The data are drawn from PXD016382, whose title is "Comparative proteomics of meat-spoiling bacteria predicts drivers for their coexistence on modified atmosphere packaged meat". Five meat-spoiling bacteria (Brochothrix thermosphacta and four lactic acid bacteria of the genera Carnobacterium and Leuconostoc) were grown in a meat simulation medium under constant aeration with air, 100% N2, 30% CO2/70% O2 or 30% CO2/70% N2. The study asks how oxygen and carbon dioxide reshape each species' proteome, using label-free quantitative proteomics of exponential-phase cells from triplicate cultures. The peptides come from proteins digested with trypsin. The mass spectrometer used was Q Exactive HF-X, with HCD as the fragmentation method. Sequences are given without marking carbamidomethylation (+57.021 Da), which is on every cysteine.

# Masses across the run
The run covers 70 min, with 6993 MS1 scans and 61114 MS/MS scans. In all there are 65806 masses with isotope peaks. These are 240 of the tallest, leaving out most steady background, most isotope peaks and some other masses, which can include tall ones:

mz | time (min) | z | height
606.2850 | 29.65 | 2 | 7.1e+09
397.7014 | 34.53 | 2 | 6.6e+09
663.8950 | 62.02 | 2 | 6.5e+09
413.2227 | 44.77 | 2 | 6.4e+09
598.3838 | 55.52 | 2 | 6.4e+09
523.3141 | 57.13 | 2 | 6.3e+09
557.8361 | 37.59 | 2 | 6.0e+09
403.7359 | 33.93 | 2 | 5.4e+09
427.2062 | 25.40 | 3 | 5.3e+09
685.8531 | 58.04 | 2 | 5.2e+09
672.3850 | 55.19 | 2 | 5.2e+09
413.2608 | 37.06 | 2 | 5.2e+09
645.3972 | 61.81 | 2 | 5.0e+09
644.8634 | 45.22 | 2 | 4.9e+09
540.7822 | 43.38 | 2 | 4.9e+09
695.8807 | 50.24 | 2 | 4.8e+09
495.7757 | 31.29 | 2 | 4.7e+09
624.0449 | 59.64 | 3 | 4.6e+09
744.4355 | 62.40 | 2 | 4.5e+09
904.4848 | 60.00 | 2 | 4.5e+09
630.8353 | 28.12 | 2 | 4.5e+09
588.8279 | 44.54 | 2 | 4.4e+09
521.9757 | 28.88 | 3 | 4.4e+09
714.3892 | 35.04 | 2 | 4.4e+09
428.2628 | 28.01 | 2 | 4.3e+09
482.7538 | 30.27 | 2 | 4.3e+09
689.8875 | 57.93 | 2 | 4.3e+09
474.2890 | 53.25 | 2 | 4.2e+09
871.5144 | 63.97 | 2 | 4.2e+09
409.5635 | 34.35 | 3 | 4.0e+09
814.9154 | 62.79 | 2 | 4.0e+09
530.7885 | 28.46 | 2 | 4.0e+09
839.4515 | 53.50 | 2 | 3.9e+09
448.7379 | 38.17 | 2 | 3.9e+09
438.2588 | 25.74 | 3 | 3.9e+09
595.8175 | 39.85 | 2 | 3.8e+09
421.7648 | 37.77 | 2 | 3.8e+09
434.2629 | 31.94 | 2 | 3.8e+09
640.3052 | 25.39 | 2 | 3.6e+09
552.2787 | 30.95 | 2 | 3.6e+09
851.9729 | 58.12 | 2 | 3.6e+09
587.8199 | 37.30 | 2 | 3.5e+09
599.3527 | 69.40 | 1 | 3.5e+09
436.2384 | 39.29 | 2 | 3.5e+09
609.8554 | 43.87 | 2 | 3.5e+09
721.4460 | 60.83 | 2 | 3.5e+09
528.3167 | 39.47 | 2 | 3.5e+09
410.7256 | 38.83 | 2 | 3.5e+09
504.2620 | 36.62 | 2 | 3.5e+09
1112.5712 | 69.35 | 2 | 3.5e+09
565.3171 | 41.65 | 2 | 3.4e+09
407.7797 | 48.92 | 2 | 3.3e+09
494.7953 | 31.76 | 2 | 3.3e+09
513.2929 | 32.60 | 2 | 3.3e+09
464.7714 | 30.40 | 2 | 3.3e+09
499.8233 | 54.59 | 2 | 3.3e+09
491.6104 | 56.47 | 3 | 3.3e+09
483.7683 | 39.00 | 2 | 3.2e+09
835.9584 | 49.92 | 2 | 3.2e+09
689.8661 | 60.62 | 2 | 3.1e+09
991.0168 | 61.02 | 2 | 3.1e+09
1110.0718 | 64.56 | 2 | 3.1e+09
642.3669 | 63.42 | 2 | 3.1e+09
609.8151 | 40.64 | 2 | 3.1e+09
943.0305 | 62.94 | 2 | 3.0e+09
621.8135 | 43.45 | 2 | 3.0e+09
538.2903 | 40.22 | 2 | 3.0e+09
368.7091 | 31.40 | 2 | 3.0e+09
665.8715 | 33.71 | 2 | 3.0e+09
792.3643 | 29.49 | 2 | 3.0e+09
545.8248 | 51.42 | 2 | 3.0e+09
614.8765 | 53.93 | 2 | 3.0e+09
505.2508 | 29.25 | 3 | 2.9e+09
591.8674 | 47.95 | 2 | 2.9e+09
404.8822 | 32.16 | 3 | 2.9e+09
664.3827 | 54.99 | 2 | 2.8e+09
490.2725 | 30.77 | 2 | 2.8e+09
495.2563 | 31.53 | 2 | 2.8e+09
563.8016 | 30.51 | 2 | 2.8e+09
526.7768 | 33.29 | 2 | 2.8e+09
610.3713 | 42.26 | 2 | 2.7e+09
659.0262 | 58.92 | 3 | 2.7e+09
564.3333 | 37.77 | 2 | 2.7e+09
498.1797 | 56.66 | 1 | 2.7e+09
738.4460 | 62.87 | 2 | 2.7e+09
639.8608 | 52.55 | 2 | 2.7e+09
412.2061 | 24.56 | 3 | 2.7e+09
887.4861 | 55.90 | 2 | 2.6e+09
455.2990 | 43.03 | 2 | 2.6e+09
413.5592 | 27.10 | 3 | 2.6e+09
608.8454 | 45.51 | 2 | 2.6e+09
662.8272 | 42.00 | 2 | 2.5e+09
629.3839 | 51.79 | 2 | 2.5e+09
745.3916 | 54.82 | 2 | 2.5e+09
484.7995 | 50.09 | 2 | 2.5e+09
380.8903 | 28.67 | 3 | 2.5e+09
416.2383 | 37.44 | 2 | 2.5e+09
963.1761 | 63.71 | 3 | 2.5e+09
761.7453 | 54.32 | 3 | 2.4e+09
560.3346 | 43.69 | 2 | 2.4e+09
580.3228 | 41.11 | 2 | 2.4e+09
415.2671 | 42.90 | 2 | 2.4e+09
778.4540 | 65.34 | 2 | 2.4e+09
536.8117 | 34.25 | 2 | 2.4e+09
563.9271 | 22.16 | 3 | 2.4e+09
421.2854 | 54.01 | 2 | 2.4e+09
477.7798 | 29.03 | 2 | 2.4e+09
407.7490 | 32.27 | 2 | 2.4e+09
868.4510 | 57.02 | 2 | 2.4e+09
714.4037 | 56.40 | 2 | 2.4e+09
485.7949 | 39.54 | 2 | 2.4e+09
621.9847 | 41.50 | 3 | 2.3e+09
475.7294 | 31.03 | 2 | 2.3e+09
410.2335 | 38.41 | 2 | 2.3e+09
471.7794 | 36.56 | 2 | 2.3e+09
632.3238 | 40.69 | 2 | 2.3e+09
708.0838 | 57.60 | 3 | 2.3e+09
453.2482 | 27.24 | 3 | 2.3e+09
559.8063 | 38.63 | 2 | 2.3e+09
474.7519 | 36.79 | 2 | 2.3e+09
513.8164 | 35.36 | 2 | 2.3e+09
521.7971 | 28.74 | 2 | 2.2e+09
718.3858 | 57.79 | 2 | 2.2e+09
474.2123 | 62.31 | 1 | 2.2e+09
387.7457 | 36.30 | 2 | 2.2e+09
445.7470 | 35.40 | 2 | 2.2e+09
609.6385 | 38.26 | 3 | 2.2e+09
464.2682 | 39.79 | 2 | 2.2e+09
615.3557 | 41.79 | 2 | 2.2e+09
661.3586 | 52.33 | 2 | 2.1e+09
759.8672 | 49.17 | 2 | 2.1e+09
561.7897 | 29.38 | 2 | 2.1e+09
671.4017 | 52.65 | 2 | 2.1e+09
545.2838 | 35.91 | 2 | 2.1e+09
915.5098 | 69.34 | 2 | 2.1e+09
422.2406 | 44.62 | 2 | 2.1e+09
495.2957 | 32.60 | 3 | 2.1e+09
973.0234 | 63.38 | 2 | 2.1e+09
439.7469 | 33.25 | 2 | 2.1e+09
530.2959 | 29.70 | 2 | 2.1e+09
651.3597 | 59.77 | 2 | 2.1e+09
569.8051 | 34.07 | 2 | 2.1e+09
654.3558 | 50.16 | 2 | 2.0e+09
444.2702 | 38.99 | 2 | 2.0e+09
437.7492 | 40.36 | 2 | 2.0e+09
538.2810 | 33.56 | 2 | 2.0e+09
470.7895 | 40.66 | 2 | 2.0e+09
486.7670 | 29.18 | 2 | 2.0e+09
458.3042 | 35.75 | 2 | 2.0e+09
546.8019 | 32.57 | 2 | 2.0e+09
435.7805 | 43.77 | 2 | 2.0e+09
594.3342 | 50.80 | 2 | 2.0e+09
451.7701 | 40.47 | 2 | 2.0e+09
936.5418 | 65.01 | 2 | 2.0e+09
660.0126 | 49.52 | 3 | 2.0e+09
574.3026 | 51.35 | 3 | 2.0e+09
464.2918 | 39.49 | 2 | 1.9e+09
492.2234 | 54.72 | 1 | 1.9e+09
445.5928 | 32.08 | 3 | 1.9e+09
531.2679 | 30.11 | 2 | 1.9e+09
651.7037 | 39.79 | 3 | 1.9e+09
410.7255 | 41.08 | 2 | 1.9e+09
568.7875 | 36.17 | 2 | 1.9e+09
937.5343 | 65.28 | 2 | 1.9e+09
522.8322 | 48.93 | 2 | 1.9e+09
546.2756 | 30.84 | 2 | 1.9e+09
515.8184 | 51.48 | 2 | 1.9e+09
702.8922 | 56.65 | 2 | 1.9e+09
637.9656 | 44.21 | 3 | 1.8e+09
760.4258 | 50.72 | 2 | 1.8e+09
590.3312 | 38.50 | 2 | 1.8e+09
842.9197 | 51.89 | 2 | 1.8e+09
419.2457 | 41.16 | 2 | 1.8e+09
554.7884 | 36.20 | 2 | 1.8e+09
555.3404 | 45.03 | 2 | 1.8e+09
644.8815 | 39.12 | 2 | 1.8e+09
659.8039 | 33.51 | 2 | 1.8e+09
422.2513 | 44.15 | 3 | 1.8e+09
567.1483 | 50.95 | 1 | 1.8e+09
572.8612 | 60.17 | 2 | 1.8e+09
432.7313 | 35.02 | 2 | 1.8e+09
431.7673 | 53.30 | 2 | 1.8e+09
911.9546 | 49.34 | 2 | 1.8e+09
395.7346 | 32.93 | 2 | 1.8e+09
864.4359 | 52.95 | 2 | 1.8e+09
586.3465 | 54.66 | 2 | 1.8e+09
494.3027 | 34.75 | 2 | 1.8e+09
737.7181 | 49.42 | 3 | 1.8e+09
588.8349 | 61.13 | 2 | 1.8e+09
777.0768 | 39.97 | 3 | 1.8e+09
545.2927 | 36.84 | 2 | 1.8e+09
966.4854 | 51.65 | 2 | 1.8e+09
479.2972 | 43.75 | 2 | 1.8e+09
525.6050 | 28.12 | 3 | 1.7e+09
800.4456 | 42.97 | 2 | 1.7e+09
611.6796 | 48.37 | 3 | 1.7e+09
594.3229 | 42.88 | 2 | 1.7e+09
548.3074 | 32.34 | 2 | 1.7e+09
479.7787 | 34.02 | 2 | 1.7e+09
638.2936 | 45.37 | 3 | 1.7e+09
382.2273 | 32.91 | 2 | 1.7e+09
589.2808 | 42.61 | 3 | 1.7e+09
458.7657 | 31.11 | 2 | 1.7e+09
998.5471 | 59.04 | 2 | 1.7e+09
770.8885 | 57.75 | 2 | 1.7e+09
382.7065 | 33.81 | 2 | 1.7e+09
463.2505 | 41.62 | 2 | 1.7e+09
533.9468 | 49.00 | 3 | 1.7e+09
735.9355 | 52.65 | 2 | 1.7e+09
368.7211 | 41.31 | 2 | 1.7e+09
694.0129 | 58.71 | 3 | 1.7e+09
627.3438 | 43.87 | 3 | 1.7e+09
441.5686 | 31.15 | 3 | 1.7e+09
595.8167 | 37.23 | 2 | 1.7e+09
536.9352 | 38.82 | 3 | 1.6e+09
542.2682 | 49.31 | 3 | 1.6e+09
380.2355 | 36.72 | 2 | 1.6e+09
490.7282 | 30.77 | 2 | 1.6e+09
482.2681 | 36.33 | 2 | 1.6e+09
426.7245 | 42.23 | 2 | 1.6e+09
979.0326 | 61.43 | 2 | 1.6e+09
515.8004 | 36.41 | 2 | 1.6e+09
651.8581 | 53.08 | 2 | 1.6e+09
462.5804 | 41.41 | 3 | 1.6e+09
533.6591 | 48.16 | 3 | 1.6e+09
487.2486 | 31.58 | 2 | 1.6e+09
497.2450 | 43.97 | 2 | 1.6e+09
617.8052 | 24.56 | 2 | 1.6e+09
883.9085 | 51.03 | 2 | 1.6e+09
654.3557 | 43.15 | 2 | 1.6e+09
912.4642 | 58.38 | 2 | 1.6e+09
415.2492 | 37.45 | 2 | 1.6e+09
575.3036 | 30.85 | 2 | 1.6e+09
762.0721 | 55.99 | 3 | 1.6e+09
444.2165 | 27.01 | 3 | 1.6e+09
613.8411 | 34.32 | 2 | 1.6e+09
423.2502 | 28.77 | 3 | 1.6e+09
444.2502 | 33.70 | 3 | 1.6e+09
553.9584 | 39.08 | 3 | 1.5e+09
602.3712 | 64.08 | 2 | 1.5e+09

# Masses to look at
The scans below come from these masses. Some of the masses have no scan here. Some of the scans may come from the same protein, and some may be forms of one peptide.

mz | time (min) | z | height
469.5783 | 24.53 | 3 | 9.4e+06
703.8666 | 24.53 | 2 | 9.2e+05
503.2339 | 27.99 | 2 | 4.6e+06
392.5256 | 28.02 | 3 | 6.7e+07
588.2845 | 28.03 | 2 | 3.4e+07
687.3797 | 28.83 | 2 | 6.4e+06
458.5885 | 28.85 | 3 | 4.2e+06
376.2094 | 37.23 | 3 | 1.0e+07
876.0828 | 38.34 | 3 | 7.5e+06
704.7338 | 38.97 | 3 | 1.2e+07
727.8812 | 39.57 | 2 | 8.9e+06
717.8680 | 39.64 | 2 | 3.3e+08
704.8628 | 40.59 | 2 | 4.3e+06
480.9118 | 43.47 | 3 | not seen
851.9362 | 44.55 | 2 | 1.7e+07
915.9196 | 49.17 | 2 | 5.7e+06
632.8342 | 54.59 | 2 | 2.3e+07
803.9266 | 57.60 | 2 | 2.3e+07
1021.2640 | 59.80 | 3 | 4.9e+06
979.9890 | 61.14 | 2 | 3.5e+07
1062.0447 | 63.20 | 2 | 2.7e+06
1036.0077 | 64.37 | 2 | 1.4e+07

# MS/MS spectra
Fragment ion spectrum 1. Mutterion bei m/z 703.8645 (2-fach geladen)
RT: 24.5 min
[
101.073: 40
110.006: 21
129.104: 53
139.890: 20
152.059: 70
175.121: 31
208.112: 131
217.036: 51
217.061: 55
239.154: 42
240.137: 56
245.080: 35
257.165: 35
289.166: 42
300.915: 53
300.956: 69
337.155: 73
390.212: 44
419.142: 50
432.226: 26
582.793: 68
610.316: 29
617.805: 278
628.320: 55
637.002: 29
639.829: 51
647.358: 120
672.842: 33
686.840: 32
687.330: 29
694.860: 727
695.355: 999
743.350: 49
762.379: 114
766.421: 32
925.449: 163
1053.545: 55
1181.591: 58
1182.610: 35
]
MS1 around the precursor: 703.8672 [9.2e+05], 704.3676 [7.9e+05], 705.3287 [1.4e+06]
Hits:
1. QPQKYDGTVTGGR [0.99]
From: Penicillin-binding protein (CKN69_12160, A0A2R8A1Y5)
Peak labels:
m/z 101.073: a1
m/z 175.121: y1
m/z 208.112: b2-H2O
m/z 257.165: internal-QK
m/z 289.166: y3
m/z 337.155: b3-NH3
m/z 390.212: y4
m/z 582.793: y11-NH3 2+
m/z 628.320: b5-NH3
m/z 639.829: y12 2+
m/z 647.358: y7
m/z 694.860: p-H2O 2+
m/z 695.355: p-NH3 2+
m/z 743.350: b6-NH3
m/z 762.379: y8
m/z 925.449: y9
m/z 1053.545: y10
m/z 1181.591: y11

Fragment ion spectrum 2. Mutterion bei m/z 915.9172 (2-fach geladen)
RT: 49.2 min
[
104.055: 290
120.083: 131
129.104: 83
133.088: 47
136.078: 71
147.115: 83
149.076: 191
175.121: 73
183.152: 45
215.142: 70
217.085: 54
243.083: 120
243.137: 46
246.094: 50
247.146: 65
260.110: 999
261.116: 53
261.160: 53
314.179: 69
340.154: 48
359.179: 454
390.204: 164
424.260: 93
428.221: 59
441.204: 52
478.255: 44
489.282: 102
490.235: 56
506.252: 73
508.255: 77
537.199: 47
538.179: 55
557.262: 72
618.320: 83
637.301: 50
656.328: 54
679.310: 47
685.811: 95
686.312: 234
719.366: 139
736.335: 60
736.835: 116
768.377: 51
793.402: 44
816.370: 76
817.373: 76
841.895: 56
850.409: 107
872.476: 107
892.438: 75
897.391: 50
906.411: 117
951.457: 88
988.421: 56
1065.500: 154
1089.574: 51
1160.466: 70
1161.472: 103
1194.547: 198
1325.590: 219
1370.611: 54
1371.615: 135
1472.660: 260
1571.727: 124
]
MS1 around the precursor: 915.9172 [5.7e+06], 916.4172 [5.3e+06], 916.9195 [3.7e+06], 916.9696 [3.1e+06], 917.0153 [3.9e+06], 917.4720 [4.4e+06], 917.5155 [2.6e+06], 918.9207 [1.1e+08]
Hits:
1. MQVFMENTMTEVNEK [0.99]
From: Penicillin-binding protein (CKN69_12160, A0A2R8A1Y5)
Peak labels:
m/z 104.055: imm M
m/z 120.083: imm F
m/z 129.104: y1-H2O
m/z 147.115: y1
m/z 243.083: b2-NH3
m/z 247.146: internal-VF
m/z 260.110: b2
m/z 359.179: b3
m/z 390.204: y3
m/z 478.255: a4
m/z 506.252: b4
m/z 618.320: y5
m/z 719.366: y6
m/z 736.835: y12 2+
m/z 850.409: y7
m/z 951.457: y8
m/z 1065.500: y9
m/z 1194.547: y10
m/z 1325.590: y11
m/z 1472.660: y12
m/z 1571.727: y13

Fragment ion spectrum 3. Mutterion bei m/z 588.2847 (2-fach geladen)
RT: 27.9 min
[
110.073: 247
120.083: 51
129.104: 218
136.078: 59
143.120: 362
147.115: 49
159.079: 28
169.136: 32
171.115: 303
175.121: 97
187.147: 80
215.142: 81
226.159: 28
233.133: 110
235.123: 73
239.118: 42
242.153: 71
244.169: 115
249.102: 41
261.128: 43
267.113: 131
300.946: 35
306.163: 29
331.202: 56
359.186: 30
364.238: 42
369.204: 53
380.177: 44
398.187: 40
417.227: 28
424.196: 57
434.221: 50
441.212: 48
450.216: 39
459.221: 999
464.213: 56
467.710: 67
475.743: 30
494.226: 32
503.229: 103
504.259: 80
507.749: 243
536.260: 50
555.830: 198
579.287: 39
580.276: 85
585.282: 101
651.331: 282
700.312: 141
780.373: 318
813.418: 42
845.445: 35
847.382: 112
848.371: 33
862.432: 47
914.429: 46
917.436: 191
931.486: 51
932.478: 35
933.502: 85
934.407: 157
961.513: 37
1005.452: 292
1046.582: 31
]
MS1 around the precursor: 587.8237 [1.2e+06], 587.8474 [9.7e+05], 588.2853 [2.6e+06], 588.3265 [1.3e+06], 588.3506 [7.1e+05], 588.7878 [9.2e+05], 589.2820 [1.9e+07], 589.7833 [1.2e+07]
Hits:
1. AVASFDSEGHR [0.99]
From: Cysteine hydrolase (MX635_06345, A0AAW8RBX2)
Peak labels:
m/z 110.073: imm H
m/z 120.083: imm F
m/z 143.120: a2
m/z 171.115: b2
m/z 175.121: y1
m/z 242.153: b3
m/z 369.204: y3
m/z 424.196: y7 2+
m/z 467.710: y8 2+
m/z 494.226: y9-H2O 2+
m/z 503.229: y9 2+
m/z 585.282: y5
m/z 700.312: y6
m/z 847.382: y7
m/z 934.407: y8
m/z 1005.452: y9

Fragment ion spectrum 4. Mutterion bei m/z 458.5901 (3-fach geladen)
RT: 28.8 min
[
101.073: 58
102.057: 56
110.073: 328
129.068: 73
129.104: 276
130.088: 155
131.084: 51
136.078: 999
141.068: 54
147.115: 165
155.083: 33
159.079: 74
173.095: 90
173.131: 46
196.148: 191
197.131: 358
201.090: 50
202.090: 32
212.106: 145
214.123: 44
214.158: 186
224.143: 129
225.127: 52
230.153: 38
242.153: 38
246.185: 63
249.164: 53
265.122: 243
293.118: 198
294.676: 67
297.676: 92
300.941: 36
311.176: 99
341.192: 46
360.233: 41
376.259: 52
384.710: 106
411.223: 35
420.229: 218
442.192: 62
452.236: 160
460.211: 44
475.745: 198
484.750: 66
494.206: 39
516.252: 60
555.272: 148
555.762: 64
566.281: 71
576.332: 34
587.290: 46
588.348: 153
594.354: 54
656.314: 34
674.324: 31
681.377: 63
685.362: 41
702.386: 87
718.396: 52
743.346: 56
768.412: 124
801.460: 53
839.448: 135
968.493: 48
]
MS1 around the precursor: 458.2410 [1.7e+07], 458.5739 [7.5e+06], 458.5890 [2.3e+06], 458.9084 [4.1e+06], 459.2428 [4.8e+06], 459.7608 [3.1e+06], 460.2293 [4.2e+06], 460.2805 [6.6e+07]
Hits:
1. TGTAEIVNPDTKK [0.90]
From: Penicillin-binding protein (CKN69_12160, A0A2R8A1Y5)
Peak labels:
m/z 102.057: imm E
m/z 129.104: y1-H2O
m/z 130.088: y1-NH3
m/z 131.084: a2
m/z 141.068: b2-H2O
m/z 147.115: y1
m/z 159.079: b2
m/z 294.676: y5 2+
m/z 376.259: y3
m/z 460.211: b5
m/z 588.348: y5
m/z 685.362: y6-NH3
m/z 702.386: y6
m/z 801.460: y7
Another precursor seems to contribute: QLYEASSHPNVK (3+, m/z 458.24): b2 242.153, y2 246.185, y6 681.377, y7 768.412, y8 839.448, y9 968.493

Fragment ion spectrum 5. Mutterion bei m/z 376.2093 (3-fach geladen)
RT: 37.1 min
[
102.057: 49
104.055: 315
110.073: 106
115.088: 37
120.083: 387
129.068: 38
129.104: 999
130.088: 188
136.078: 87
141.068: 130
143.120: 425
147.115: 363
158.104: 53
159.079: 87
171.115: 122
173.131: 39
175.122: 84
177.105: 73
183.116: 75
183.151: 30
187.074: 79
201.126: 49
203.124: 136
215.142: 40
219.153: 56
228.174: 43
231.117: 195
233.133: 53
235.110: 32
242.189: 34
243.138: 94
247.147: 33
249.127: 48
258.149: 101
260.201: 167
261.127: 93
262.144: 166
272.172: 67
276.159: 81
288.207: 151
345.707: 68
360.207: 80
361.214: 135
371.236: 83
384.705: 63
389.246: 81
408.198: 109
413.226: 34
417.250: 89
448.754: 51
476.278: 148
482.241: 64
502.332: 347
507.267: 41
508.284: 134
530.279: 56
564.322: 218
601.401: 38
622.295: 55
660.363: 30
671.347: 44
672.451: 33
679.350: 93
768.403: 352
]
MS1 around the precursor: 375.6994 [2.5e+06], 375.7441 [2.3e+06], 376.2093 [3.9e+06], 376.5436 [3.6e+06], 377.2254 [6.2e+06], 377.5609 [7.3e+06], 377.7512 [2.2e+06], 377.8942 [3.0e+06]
Hits:
1. MVKPYFVDK [0.99]
From: Penicillin-binding protein (CKN69_12160, A0A2R8A1Y5)
Peak labels:
m/z 104.055: imm M
m/z 120.083: imm F
m/z 129.104: y1-H2O
m/z 130.088: y1-NH3
m/z 136.078: imm Y
m/z 147.115: y1
m/z 203.124: a2
m/z 231.117: b2
m/z 262.144: y2
m/z 361.214: y3
m/z 384.705: y6 2+
m/z 408.198: internal-PYF
m/z 448.754: y7 2+
m/z 482.241: b8-NH3 2+
m/z 507.267: internal-PYFV
m/z 508.284: y4
m/z 622.295: internal-PYFVD
m/z 671.347: y5
m/z 768.403: y6

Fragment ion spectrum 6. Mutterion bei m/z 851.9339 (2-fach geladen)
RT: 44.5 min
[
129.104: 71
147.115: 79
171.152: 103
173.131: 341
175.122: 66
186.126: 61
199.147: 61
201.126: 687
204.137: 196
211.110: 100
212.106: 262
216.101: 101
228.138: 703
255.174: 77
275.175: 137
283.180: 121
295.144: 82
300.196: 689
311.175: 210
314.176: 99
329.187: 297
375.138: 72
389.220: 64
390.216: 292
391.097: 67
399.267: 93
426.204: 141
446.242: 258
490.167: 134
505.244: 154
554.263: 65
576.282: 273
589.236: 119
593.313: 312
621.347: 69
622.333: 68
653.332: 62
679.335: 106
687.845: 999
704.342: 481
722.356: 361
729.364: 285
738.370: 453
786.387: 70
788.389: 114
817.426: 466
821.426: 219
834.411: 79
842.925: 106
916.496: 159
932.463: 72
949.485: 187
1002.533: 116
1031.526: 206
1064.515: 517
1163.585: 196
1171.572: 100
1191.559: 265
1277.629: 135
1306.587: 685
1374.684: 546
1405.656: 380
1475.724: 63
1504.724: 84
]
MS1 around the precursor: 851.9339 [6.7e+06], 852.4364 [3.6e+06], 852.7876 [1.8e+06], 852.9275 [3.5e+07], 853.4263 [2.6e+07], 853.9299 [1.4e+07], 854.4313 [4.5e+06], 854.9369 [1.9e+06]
Hits:
1. LNTPNVDQVEFGNAGK [0.99]
From: Penicillin-binding protein (CKN69_12160, A0A2R8A1Y5)
Peak labels:
m/z 129.104: y1-H2O
m/z 147.115: y1
m/z 186.126: y2-H2O
m/z 204.137: y2
m/z 211.110: b2-NH3
m/z 212.106: internal-PN
m/z 216.101: internal-NT
m/z 228.138: b2
m/z 275.175: y3
m/z 311.175: b3-H2O
m/z 329.187: b3
m/z 389.220: y4
m/z 426.204: internal-PNVD
m/z 446.242: y5
m/z 554.263: internal-PNVDQ
m/z 576.282: y6-NH3
m/z 593.313: y6
m/z 621.347: b6-H2O
m/z 622.333: b6-NH3
m/z 653.332: internal-PNVDQV
m/z 679.335: y13-NH3 2+
m/z 687.845: y13 2+
m/z 704.342: y7-H2O
m/z 722.356: y7
m/z 729.364: y14-H2O 2+
m/z 738.370: y14 2+
m/z 786.387: y15-H2O 2+
m/z 821.426: y8
m/z 842.925: p-H2O 2+
m/z 932.463: y9-NH3
m/z 949.485: y9
m/z 1064.515: y10
m/z 1163.585: y11
m/z 1277.629: y12
m/z 1374.684: y13
m/z 1475.724: y14
Another precursor seems to contribute: SIVVDCDVIQADGGTR (2+, m/z 852.92): y1 175.122, b2 201.126, b3 300.196, y4 390.216, b4 399.267, y5 505.244, y8 817.426, y9 916.496, y10 1031.526, y11 1191.559, y12 1306.587, y13 1405.656, y14 1504.724

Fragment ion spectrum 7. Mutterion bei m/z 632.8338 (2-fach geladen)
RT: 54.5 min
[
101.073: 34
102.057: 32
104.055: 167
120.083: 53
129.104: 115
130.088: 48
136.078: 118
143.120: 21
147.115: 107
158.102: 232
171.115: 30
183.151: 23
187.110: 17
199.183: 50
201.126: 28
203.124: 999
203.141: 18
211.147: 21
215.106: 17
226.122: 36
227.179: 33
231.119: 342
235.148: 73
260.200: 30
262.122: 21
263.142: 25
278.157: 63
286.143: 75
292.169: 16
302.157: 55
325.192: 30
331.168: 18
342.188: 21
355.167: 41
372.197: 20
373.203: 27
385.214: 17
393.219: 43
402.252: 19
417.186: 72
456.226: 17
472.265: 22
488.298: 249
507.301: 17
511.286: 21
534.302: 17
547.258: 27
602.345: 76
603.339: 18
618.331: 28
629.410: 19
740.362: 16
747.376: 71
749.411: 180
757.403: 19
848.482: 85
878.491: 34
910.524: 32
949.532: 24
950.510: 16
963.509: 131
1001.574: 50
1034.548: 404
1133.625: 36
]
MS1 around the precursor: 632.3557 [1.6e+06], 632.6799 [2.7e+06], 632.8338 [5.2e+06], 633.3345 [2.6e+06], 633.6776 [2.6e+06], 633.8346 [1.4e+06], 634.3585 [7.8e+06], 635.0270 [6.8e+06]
Hits:
1. MVADVFNPIMK [0.99]
From: Penicillin-binding protein (CKN69_12160, A0A2R8A1Y5)
Peak labels:
m/z 104.055: imm M
m/z 120.083: imm F
m/z 129.104: y1-H2O
m/z 130.088: y1-NH3
m/z 143.120: internal-VA-CO
m/z 147.115: y1
m/z 171.115: internal-VA
m/z 183.151: internal-PI-CO
m/z 187.110: internal-DV-CO
m/z 203.124: a2
m/z 211.147: internal-PI
m/z 215.106: internal-DV
m/z 231.119: b2
m/z 262.122: internal-FN
m/z 278.157: y2
m/z 286.143: internal-VAD
m/z 302.157: b3
m/z 325.192: internal-NPI
m/z 342.188: internal-PIM
m/z 385.214: internal-VADV
m/z 417.186: b4
m/z 472.265: internal-FNPI
m/z 488.298: y4
m/z 602.345: y5
m/z 749.411: y6
m/z 848.482: y7
m/z 963.509: y8
m/z 1034.548: y9
m/z 1133.625: y10

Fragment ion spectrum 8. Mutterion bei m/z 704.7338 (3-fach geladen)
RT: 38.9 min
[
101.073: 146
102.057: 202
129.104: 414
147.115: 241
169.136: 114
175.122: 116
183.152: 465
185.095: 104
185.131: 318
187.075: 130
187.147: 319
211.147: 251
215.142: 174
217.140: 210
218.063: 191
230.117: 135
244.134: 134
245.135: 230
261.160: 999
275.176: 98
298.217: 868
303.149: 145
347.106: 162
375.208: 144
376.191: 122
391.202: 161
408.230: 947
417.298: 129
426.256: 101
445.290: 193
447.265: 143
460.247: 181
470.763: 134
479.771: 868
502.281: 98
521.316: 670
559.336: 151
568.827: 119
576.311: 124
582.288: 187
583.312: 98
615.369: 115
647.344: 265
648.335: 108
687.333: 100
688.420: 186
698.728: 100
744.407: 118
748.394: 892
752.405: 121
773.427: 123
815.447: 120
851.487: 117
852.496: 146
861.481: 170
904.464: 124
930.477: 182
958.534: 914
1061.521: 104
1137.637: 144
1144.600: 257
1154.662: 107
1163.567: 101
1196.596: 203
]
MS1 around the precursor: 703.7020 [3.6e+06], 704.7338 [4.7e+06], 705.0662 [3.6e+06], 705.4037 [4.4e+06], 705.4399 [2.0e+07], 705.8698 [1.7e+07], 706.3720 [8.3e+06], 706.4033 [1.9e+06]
Hits:
1. QTITKPTVVGEPITAETAQK [0.90]
From: Penicillin-binding protein (CKN69_12160, A0A2R8A1Y5)
Peak labels:
m/z 101.073: a1
m/z 102.057: imm E
m/z 129.104: y1-H2O
m/z 147.115: y1
m/z 230.117: b2
m/z 275.176: y2
m/z 426.256: b8-H2O 2+
m/z 447.265: y4
m/z 470.763: y9-H2O 2+
m/z 479.771: y9 2+
m/z 568.827: b11-H2O 2+
m/z 576.311: y5
m/z 647.344: y6
m/z 698.728: p-H2O 3+
m/z 748.394: y7
m/z 852.496: b8-NH3
m/z 861.481: y8
m/z 958.534: y9
m/z 1137.637: b11-NH3
m/z 1144.600: y11
m/z 1154.662: b11

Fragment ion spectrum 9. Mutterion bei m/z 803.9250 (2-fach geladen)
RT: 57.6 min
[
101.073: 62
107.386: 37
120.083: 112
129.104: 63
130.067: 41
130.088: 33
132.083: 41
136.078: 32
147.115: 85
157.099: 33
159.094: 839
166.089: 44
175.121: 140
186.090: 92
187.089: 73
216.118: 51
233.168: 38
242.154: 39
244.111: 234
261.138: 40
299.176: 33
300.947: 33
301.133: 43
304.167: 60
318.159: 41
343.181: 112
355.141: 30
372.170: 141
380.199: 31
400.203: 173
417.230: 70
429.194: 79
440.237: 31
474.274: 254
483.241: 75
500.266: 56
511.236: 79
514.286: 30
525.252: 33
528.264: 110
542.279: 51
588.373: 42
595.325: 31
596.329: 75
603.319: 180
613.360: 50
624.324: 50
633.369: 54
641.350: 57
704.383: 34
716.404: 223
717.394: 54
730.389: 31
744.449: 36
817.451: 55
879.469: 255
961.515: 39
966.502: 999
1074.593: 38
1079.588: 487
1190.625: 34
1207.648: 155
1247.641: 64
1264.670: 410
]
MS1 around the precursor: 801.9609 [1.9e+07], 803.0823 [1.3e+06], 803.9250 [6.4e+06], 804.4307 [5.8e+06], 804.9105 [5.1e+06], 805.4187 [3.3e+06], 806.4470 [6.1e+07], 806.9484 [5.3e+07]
Hits:
1. VGWGQISYLEGLER [0.99]
From: Penicillin-binding protein (CKN69_12160, A0A2R8A1Y5)
Peak labels:
m/z 101.073: imm Q
m/z 129.104: a2
m/z 136.078: imm Y
m/z 157.099: b2
m/z 159.094: imm W
m/z 175.121: y1
m/z 186.090: internal-GQ
m/z 216.118: internal-GW-CO
m/z 242.154: internal-QI
m/z 244.111: internal-GW
m/z 299.176: internal-GQI
m/z 301.133: internal-GWG
m/z 304.167: y2
m/z 343.181: b3
m/z 372.170: internal-WGQ
m/z 400.203: b4
m/z 429.194: internal-GWGQ
m/z 440.237: y7 2+
m/z 474.274: y4
m/z 500.266: a5
m/z 511.236: b5-NH3
m/z 528.264: b5
m/z 595.325: y10-H2O 2+
m/z 603.319: y5
m/z 624.324: b6-NH3
m/z 641.350: b6
m/z 716.404: y6
m/z 879.469: y7
m/z 966.502: y8
m/z 1079.588: y9
m/z 1190.625: y10-NH3
m/z 1207.648: y10
m/z 1247.641: y11-NH3
m/z 1264.670: y11

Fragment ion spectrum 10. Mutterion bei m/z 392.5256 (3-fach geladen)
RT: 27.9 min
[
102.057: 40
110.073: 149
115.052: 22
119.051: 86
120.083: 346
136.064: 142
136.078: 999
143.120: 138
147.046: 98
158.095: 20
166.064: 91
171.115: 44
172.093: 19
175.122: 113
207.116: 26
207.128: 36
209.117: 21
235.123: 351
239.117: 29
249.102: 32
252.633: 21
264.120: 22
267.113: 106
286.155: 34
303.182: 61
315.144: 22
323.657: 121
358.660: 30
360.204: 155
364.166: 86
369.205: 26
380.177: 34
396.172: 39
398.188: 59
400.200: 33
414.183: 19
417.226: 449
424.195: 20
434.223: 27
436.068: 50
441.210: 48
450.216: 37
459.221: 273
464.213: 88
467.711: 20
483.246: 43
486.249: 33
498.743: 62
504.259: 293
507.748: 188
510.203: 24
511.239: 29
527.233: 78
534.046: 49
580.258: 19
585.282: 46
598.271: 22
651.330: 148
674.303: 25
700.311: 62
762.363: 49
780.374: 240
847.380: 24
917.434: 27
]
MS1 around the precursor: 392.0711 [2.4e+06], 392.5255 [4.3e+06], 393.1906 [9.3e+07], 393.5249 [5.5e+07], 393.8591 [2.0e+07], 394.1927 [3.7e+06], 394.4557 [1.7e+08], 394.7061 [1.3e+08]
Same neutral mass as scan 3, at another charge and at about the same time. Shared peaks include that scan's b2, y1, y3, y5, y6, y7, y7 2+ and y8 2+.
Hits:
1. AVASFDSEGHR [0.99]
From: Cysteine hydrolase (MX635_06345, A0AAW8RBX2)
Peak labels:
m/z 102.057: imm E
m/z 110.073: imm H
m/z 120.083: imm F
m/z 143.120: a2
m/z 158.095: y1-NH3
m/z 171.115: b2
m/z 175.122: y1
m/z 369.205: y3
m/z 424.195: y7 2+
m/z 467.711: y8 2+
m/z 585.282: y5
m/z 700.311: y6
m/z 847.380: y7
Another precursor seems to contribute: YPHEFSGGQR (3+, m/z 393.19): y2 303.182, y3 360.204, b3 398.188, y4 417.226, y5 504.259, b4 527.233, y6 651.330, b5 674.303, y7 780.374, y8 917.434

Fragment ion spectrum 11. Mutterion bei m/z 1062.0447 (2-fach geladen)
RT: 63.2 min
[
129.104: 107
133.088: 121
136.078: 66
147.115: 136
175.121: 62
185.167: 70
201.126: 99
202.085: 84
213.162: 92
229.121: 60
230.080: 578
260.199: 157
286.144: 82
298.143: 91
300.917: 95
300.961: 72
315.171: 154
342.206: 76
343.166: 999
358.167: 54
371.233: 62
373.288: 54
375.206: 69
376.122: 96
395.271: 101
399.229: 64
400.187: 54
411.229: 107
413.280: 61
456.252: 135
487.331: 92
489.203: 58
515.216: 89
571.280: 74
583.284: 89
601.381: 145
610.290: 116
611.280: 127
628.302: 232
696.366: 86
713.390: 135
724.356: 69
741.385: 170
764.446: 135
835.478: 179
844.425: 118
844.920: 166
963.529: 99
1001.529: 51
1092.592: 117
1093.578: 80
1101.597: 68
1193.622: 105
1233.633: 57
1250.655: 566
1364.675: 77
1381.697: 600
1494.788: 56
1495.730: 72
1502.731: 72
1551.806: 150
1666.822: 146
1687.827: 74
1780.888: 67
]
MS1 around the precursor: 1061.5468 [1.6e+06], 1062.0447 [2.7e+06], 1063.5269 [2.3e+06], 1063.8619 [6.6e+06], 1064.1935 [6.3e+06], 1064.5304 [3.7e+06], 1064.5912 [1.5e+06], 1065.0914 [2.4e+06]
Hits:
1. NDILDGIMGTEQAYNNILK at M+1 [0.99]
From: Penicillin-binding protein (CKN69_12160, A0A2R8A1Y5)
Peak labels:
m/z 129.104: y1-H2O
m/z 136.078: imm Y
m/z 147.115: y1
m/z 201.126: internal-DI-CO
m/z 202.085: a2
m/z 229.121: internal-DI
m/z 230.080: b2
m/z 260.199: y2
m/z 286.144: internal-LDG
m/z 315.171: a3
m/z 342.206: internal-DIL
m/z 343.166: b3
m/z 373.288: y3
m/z 399.229: internal-ILDG
m/z 456.252: b4
m/z 487.331: y4
m/z 571.280: b5
m/z 601.381: y5
m/z 610.290: b6-H2O
m/z 611.280: b6-NH3
m/z 628.302: b6
m/z 713.390: a7
m/z 724.356: b7-NH3
m/z 741.385: b7
m/z 764.446: y6
m/z 835.478: y7
m/z 1092.592: y9
m/z 1193.622: y10
m/z 1233.633: y11-NH3
m/z 1250.655: y11
m/z 1364.675: y12-NH3
m/z 1381.697: y12
m/z 1494.788: y13
m/z 1551.806: y14
m/z 1666.822: y15

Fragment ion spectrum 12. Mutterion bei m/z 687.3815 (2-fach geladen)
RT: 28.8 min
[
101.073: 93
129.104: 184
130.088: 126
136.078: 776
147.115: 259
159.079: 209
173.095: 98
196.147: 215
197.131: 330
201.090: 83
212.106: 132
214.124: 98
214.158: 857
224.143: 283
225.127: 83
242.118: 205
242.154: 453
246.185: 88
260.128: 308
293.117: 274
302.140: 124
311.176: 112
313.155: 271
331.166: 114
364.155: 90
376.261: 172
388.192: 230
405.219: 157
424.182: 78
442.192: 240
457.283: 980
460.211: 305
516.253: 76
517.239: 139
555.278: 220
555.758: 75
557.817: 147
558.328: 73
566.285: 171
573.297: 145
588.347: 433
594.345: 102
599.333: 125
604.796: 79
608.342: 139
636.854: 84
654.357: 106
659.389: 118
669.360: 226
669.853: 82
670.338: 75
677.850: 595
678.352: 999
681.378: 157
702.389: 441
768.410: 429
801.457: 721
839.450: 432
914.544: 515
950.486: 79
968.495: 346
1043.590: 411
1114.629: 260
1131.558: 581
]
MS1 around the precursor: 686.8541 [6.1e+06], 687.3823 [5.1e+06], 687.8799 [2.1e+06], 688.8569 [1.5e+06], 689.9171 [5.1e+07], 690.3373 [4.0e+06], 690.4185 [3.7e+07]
Same neutral mass as scan 4, in a different charge state and at about the same time. The peaks in common include scan 4's b2, b5, y1, y3, y5, y6 and y7.
Hits:
1. TGTAEIVNPDTKK [0.90]
From: Penicillin-binding protein (CKN69_12160, A0A2R8A1Y5)
Peak labels:
m/z 129.104: y1-H2O
m/z 130.088: y1-NH3
m/z 147.115: y1
m/z 159.079: b2
m/z 242.118: b3-H2O
m/z 260.128: b3
m/z 302.140: internal-TAE
m/z 311.176: internal-VNP
m/z 313.155: b4-H2O
m/z 331.166: b4
m/z 376.261: y3
m/z 460.211: b5
m/z 557.817: y10 2+
m/z 573.297: b6
m/z 588.347: y5
m/z 599.333: y11-H2O 2+
m/z 608.342: y11 2+
m/z 636.854: y12 2+
m/z 654.357: b7-H2O
m/z 702.389: y6
m/z 801.457: y7
m/z 914.544: y8
m/z 1043.590: y9
m/z 1114.629: y10
Another precursor seems to contribute: QLYEASSHPNVK (2+, m/z 686.86): b2 242.154, y2 246.185, b3 405.219, y4 457.283, y5 594.345, y6 681.378, y7 768.410, y8 839.450, y9 968.495, y10 1131.558

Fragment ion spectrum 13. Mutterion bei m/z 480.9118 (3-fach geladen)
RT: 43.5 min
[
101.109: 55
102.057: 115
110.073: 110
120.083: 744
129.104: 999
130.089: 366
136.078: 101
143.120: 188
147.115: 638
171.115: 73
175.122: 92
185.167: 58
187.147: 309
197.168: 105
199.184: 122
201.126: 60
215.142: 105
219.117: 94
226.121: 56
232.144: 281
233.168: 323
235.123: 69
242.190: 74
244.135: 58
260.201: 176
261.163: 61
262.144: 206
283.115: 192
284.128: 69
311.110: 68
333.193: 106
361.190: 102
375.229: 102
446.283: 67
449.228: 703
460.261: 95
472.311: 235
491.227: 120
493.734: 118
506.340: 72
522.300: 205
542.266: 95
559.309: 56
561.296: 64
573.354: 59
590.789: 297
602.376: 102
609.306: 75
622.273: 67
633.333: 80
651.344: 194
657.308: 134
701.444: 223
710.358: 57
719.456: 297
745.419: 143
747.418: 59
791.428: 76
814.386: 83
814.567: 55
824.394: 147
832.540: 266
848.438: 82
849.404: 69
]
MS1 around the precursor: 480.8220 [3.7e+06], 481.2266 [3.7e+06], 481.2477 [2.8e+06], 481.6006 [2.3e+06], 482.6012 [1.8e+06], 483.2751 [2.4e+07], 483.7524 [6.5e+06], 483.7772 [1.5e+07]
Hits:
1. LFPPHNLMGSN[+0.9840]GR [0.75]
2. another sequence or form [0.25]
From: Cysteine hydrolase (MX635_06345, A0AAW8RBX2), if the peptide is right
Peak labels:
m/z 110.073: imm H
m/z 120.083: imm F
m/z 175.122: y1
m/z 232.144: y2
m/z 233.168: a2
m/z 261.163: b2
m/z 491.227: y5
m/z 493.734: y9 2+
m/z 542.266: y10 2+
m/z 559.309: internal-PPHNL
m/z 590.789: y11 2+
m/z 622.273: y6
m/z 849.404: y8

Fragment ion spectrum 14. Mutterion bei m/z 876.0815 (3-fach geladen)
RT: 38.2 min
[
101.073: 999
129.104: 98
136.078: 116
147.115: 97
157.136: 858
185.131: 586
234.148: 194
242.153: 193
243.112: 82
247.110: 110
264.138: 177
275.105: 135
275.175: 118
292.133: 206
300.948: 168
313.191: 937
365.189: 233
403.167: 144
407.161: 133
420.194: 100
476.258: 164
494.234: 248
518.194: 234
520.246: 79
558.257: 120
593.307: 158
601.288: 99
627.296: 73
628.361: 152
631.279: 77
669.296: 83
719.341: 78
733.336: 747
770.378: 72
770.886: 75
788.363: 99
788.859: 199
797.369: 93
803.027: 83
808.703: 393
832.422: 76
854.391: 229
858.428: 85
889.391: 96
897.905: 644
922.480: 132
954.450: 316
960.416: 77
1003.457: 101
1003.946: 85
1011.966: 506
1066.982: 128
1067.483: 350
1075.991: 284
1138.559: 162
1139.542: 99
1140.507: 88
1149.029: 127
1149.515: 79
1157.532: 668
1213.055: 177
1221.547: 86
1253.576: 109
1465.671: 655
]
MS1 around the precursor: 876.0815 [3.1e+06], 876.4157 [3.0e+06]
Hits:
1. ALQYQDLSNQPDDSESNKVEMSK [0.99]
From: Penicillin-binding protein (CKN69_12160, A0A2R8A1Y5)
Peak labels:
m/z 101.073: imm Q
m/z 129.104: y1-H2O
m/z 136.078: imm Y
m/z 147.115: y1
m/z 157.136: a2
m/z 185.131: b2
m/z 234.148: y2
m/z 242.153: internal-LQ
m/z 243.112: internal-NQ
m/z 264.138: internal-QY-CO
m/z 292.133: internal-QY
m/z 313.191: b3
m/z 365.189: y3
m/z 407.161: internal-YQD
m/z 420.194: internal-QYQ
m/z 476.258: b4
m/z 494.234: y4
m/z 520.246: internal-YQDL
m/z 593.307: y5
m/z 627.296: y11 2+
m/z 719.341: b6
m/z 733.336: y13 2+
m/z 788.363: y14-H2O 2+
m/z 788.859: y14-NH3 2+
m/z 797.369: y14 2+
m/z 832.422: b7
m/z 854.391: y15 2+
m/z 889.391: y16-NH3 2+
m/z 897.905: y16 2+
m/z 922.480: y8
m/z 954.450: y17 2+
m/z 1003.457: y18-NH3 2+
m/z 1011.966: y18 2+
m/z 1066.982: y19-H2O 2+
m/z 1067.483: y19-NH3 2+
m/z 1075.991: y19 2+
m/z 1138.559: y10
m/z 1149.029: y20-NH3 2+
m/z 1157.532: y20 2+
m/z 1213.055: y21-NH3 2+
m/z 1221.547: y21 2+
m/z 1253.576: y11
m/z 1465.671: y13

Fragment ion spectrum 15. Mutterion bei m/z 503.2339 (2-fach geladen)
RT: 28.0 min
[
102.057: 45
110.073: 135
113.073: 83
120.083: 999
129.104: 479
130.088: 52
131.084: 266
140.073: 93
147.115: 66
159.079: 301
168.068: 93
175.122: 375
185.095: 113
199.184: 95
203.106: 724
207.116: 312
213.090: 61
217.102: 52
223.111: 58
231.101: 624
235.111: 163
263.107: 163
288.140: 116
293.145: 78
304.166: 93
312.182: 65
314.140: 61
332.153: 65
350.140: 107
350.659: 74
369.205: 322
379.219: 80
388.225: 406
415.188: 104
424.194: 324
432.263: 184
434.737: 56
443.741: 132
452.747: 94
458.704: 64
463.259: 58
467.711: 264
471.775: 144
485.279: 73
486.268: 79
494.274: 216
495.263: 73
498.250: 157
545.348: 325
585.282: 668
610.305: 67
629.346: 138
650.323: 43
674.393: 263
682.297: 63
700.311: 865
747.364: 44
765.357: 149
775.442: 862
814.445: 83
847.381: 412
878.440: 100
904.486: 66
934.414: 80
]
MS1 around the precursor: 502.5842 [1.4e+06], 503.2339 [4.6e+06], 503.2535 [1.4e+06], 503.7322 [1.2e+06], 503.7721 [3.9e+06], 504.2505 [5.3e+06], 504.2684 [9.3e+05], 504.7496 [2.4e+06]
Compared with scan 3, the neutral mass is about 170.10 Da lighter. The peaks in common include scan 3's y1, y3, y5, y6, y7, y7 2+, y8 and y8 2+.
Hits:
1. ASFDSEGHR [0.90]
From: Cysteine hydrolase (MX635_06345, A0AAW8RBX2)
Peak labels:
m/z 102.057: imm E
m/z 110.073: imm H
m/z 120.083: imm F
m/z 131.084: a2
m/z 159.079: b2
m/z 175.122: y1
m/z 207.116: internal-SF-CO
m/z 217.102: internal-SF-H2O
m/z 235.111: internal-SF
m/z 263.107: internal-FD
m/z 288.140: b3-H2O
m/z 293.145: y5 2+
m/z 312.182: y2
m/z 350.140: internal-SFD
m/z 350.659: y6 2+
m/z 369.205: y3
m/z 415.188: y7-H2O 2+
m/z 424.194: y7 2+
m/z 458.704: y8-H2O 2+
m/z 467.711: y8 2+
m/z 498.250: y4
m/z 585.282: y5
m/z 682.297: y6-H2O
m/z 700.311: y6
m/z 847.381: y7
m/z 934.414: y8

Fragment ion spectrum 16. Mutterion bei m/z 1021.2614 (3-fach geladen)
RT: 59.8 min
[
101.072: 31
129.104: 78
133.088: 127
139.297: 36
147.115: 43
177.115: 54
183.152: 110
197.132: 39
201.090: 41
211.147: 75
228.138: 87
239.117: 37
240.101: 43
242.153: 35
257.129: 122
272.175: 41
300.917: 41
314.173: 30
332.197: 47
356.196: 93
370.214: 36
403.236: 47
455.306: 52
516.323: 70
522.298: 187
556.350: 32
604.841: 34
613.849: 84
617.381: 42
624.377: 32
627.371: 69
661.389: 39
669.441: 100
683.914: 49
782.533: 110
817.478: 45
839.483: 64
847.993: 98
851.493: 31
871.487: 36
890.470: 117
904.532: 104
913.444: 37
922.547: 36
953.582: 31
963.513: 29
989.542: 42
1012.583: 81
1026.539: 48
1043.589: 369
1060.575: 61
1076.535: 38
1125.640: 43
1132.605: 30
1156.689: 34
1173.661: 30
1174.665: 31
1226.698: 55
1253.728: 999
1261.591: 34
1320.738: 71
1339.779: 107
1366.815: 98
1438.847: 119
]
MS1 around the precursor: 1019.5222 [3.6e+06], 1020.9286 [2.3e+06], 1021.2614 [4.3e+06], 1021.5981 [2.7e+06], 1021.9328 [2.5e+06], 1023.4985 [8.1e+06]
Hits:
1. KLNVTIIGNGDTIVQQLPLPESTILAGQK at M+1 [0.99]
From: Penicillin-binding protein (CKN69_12160, A0A2R8A1Y5)
Peak labels:
m/z 101.072: imm Q
m/z 129.104: y1-H2O
m/z 147.115: y1
m/z 183.152: internal-LP-CO
m/z 211.147: internal-LP
m/z 228.138: internal-LN
m/z 242.153: internal-QL
m/z 257.129: internal-QQ
m/z 332.197: y3
m/z 356.196: internal-VQQ
m/z 370.214: internal-QQL
m/z 403.236: y4
m/z 455.306: b4
m/z 516.323: y5
m/z 522.298: y10 2+
m/z 556.350: b5
m/z 604.841: b12-H2O 2+
m/z 613.849: b12 2+
m/z 627.371: y12 2+
m/z 661.389: b13-H2O 2+
m/z 669.441: b6
m/z 683.914: y13 2+
m/z 782.533: b7
m/z 839.483: b16-NH3 2+
m/z 847.993: b16 2+
m/z 904.532: b17 2+
m/z 953.582: b9
m/z 1043.589: y10
m/z 1125.640: b11
m/z 1226.698: b12
m/z 1253.728: y12
m/z 1339.779: b13
m/z 1366.815: y13
m/z 1438.847: b14

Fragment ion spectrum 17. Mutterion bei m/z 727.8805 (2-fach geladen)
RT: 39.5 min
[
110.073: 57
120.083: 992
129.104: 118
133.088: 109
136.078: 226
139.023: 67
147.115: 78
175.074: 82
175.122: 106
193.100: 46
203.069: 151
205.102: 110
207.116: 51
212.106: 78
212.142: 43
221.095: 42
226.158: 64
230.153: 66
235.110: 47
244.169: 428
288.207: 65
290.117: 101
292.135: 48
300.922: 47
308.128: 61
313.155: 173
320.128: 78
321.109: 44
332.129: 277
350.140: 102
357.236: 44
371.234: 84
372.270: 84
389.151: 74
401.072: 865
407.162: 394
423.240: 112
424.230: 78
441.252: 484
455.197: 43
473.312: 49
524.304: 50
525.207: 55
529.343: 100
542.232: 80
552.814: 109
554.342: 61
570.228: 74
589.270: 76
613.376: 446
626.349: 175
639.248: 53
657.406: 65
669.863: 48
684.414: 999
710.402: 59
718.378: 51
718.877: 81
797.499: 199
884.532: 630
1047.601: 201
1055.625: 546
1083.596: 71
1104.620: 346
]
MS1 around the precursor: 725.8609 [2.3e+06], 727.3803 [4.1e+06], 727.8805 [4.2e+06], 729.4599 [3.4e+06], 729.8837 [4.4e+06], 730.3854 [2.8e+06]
Hits:
1. DSFGYSLPNTKPK at M+1 [0.99]
From: Penicillin-binding protein (CKN69_12160, A0A2R8A1Y5)
Peak labels:
m/z 120.083: imm F
m/z 129.104: y1-H2O
m/z 136.078: imm Y
m/z 147.115: y1
m/z 175.074: a2
m/z 193.100: internal-GY-CO
m/z 203.069: b2
m/z 205.102: internal-FG
m/z 207.116: internal-SF-CO
m/z 212.106: internal-PN
m/z 212.142: internal-TK-H2O
m/z 221.095: internal-GY
m/z 226.158: y2-H2O
m/z 230.153: internal-TK
m/z 235.110: internal-SF
m/z 244.169: y2
m/z 290.117: internal-GYS-H2O
m/z 292.135: internal-SFG
m/z 308.128: internal-GYS
m/z 313.155: internal-PNT
m/z 332.129: b3-H2O
m/z 350.140: b3
m/z 372.270: y3
m/z 389.151: b4-H2O
m/z 407.162: b4
m/z 441.252: internal-PNTK
m/z 455.197: internal-SFGY
m/z 473.312: y4
m/z 524.304: y9 2+
m/z 542.232: a5
m/z 552.814: y10 2+
m/z 570.228: b5
m/z 626.349: y11 2+
m/z 639.248: b6-H2O
m/z 669.863: y12 2+
m/z 684.414: y6
m/z 718.378: p-H2O 2+
m/z 718.877: p-H2O 2+ isotope
m/z 797.499: y7
m/z 884.532: y8
m/z 1047.601: y9
m/z 1104.620: y10

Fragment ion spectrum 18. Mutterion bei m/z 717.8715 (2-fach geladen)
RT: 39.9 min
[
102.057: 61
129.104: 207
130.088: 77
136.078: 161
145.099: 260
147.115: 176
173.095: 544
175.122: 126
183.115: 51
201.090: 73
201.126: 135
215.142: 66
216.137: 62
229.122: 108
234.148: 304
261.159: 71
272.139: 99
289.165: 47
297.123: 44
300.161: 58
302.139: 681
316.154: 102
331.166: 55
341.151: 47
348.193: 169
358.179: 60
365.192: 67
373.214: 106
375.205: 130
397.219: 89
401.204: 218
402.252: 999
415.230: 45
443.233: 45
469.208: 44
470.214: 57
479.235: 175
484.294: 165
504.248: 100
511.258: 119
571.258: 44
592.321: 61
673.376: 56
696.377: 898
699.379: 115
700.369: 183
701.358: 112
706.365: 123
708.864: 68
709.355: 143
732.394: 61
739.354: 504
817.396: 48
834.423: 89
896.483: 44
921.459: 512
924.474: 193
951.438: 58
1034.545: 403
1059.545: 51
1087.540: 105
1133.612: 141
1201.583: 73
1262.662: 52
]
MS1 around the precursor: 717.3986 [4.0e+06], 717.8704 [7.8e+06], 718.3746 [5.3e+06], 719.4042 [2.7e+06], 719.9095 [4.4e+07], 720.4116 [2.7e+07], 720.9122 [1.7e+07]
Hits:
1. TAEVLSQNINMSK [0.90]
From: Penicillin-binding protein (CKN69_12160, A0A2R8A1Y5)
Peak labels:
m/z 102.057: imm E
m/z 129.104: y1-H2O
m/z 130.088: y1-NH3
m/z 145.099: a2
m/z 147.115: y1
m/z 173.095: b2
m/z 183.115: internal-LS-H2O
m/z 201.090: internal-AE
m/z 201.126: internal-LS
m/z 216.137: y2-H2O
m/z 229.122: internal-EV
m/z 234.148: y2
m/z 300.161: internal-AEV
m/z 302.139: b3
m/z 365.192: y3
m/z 443.233: internal-LSQN
m/z 479.235: y4
m/z 592.321: y5
m/z 706.365: y6
m/z 817.396: y7-NH3
m/z 834.423: y7
m/z 921.459: y8
m/z 1034.545: y9
m/z 1133.612: y10
m/z 1262.662: y11
Another precursor seems to contribute: RDVLPDPMYNSK (2+, m/z 717.86): b2 272.139, y3 348.193, b4 484.294, y4 511.258, b6 696.377, y6 739.354, b8 924.474, y8 951.438, b9 1087.540, b10 1201.583

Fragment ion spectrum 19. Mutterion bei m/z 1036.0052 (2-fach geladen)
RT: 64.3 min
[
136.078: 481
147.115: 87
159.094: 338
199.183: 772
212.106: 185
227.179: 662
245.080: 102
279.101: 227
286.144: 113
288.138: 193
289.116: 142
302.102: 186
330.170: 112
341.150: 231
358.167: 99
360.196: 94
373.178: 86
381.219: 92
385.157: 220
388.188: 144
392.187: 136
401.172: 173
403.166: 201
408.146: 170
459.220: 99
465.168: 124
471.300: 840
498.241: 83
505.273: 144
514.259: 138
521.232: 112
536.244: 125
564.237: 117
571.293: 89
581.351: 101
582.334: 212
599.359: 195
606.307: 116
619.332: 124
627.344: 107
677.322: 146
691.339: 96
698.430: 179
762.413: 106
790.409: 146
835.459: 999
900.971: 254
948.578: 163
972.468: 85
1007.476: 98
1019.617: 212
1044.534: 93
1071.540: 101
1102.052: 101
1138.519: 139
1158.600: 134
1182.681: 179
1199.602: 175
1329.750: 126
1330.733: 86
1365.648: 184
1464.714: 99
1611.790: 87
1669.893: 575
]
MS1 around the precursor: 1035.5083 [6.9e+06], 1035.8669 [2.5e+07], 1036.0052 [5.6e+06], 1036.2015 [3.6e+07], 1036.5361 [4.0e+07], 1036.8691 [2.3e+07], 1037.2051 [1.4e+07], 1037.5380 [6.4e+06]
Hits:
1. SSNVAFVNLMEQMGAGTWK at M+1 [0.90]
From: Penicillin-binding protein (CKN69_12160, A0A2R8A1Y5)
Peak labels:
m/z 147.115: y1
m/z 159.094: imm W
m/z 289.116: b3
m/z 388.188: b4
m/z 619.332: y6
m/z 1007.476: y9
m/z 1138.519: y10
m/z 1365.648: y12
m/z 1464.714: y13
m/z 1611.790: y14

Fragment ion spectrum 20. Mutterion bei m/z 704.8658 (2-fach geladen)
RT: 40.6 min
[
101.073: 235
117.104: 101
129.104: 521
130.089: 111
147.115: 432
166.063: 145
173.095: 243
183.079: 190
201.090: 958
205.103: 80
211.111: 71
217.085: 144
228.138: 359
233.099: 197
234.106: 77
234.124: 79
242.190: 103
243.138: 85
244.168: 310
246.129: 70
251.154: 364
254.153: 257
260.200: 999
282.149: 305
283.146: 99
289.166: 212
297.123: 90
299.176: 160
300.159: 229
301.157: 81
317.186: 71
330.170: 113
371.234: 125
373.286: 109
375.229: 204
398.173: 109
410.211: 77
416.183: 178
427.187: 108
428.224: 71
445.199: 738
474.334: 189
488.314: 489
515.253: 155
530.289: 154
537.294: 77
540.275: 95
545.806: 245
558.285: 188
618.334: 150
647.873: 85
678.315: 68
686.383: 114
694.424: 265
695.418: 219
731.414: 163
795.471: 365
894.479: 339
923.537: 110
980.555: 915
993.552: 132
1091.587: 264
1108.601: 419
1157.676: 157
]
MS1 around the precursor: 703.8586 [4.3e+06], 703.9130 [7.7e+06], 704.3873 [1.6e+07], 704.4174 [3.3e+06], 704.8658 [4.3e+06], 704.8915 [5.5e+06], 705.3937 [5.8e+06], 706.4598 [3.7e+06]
Hits:
1. DGKDVYLTLDNR [0.90]
From: Penicillin-binding protein (CKN69_12160, A0A2R8A1Y5)
Peak labels:
m/z 283.146: b3-H2O
m/z 289.166: y2
m/z 301.157: b3
m/z 398.173: b4-H2O
m/z 416.183: b4
m/z 515.253: b5
m/z 618.334: y5
m/z 678.315: b6
m/z 731.414: y6
m/z 894.479: y7
m/z 993.552: y8
Another precursor seems to contribute: EAVQGQTGYTILK (2+, m/z 704.39): y1 147.115, b2 201.090, y2 260.200, b3 300.159, y3 373.286, y4 474.334, y6 694.424, y7 795.471, y8 923.537, y9 980.555

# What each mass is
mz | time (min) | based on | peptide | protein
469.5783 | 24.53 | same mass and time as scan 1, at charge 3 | QPQKYDGTVTGGR | Penicillin-binding protein (A0A2R8A1Y5)
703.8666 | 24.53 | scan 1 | QPQKYDGTVTGGR | Penicillin-binding protein (A0A2R8A1Y5)
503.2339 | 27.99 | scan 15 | ASFDSEGHR | Cysteine hydrolase (A0AAW8RBX2)
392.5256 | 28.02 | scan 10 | AVASFDSEGHR | Cysteine hydrolase (A0AAW8RBX2)
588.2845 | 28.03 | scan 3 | AVASFDSEGHR | Cysteine hydrolase (A0AAW8RBX2)
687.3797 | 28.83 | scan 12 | TGTAEIVNPDTKK | Penicillin-binding protein (A0A2R8A1Y5)
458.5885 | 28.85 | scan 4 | TGTAEIVNPDTKK | Penicillin-binding protein (A0A2R8A1Y5)
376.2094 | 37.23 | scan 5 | MVKPYFVDK | Penicillin-binding protein (A0A2R8A1Y5)
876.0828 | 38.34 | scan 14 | ALQYQDLSNQPDDSESNKVEMSK | Penicillin-binding protein (A0A2R8A1Y5)
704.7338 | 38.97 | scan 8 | QTITKPTVVGEPITAETAQK | Penicillin-binding protein (A0A2R8A1Y5)
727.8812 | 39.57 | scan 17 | DSFGYSLPNTKPK at M+1 | Penicillin-binding protein (A0A2R8A1Y5)
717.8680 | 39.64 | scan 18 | TAEVLSQNINMSK | Penicillin-binding protein (A0A2R8A1Y5)
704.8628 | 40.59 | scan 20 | DGKDVYLTLDNR | Penicillin-binding protein (A0A2R8A1Y5)
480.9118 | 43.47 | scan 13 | LFPPHNLMGSN[+0.9840]GR (uncertain) | Cysteine hydrolase (A0AAW8RBX2), if the peptide is right
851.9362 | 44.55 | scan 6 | LNTPNVDQVEFGNAGK | Penicillin-binding protein (A0A2R8A1Y5)
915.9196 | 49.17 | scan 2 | MQVFMENTMTEVNEK | Penicillin-binding protein (A0A2R8A1Y5)
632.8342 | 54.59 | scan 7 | MVADVFNPIMK | Penicillin-binding protein (A0A2R8A1Y5)
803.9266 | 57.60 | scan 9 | VGWGQISYLEGLER | Penicillin-binding protein (A0A2R8A1Y5)
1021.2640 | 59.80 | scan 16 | KLNVTIIGNGDTIVQQLPLPESTILAGQK at M+1 | Penicillin-binding protein (A0A2R8A1Y5)
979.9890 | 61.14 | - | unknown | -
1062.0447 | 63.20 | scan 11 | NDILDGIMGTEQAYNNILK at M+1 | Penicillin-binding protein (A0A2R8A1Y5)
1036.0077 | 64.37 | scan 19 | SSNVAFVNLMEQMGAGTWK at M+1 | Penicillin-binding protein (A0A2R8A1Y5)

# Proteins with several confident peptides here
- Scans 1, 2, 4, 5, 6, 7, 8, 9, 11, 12, 14, 16, 17, 18, 19 and 20: 15 peptides of Penicillin-binding protein (CKN69_12160, A0A2R8A1Y5). These scans cover residues 109-121, 128-143, 197-215, 226-238, 244-270, 361-393, 454-462, 471-490, 520-532, 563-586, 588-610 and 627-655 of its 721 residues.
- Scans 3, 10 and 15: 2 peptides of Cysteine hydrolase (MX635_06345, A0AAW8RBX2). These scans cover residues 156-166 of its 181 residues. Scan 13 may belong here too.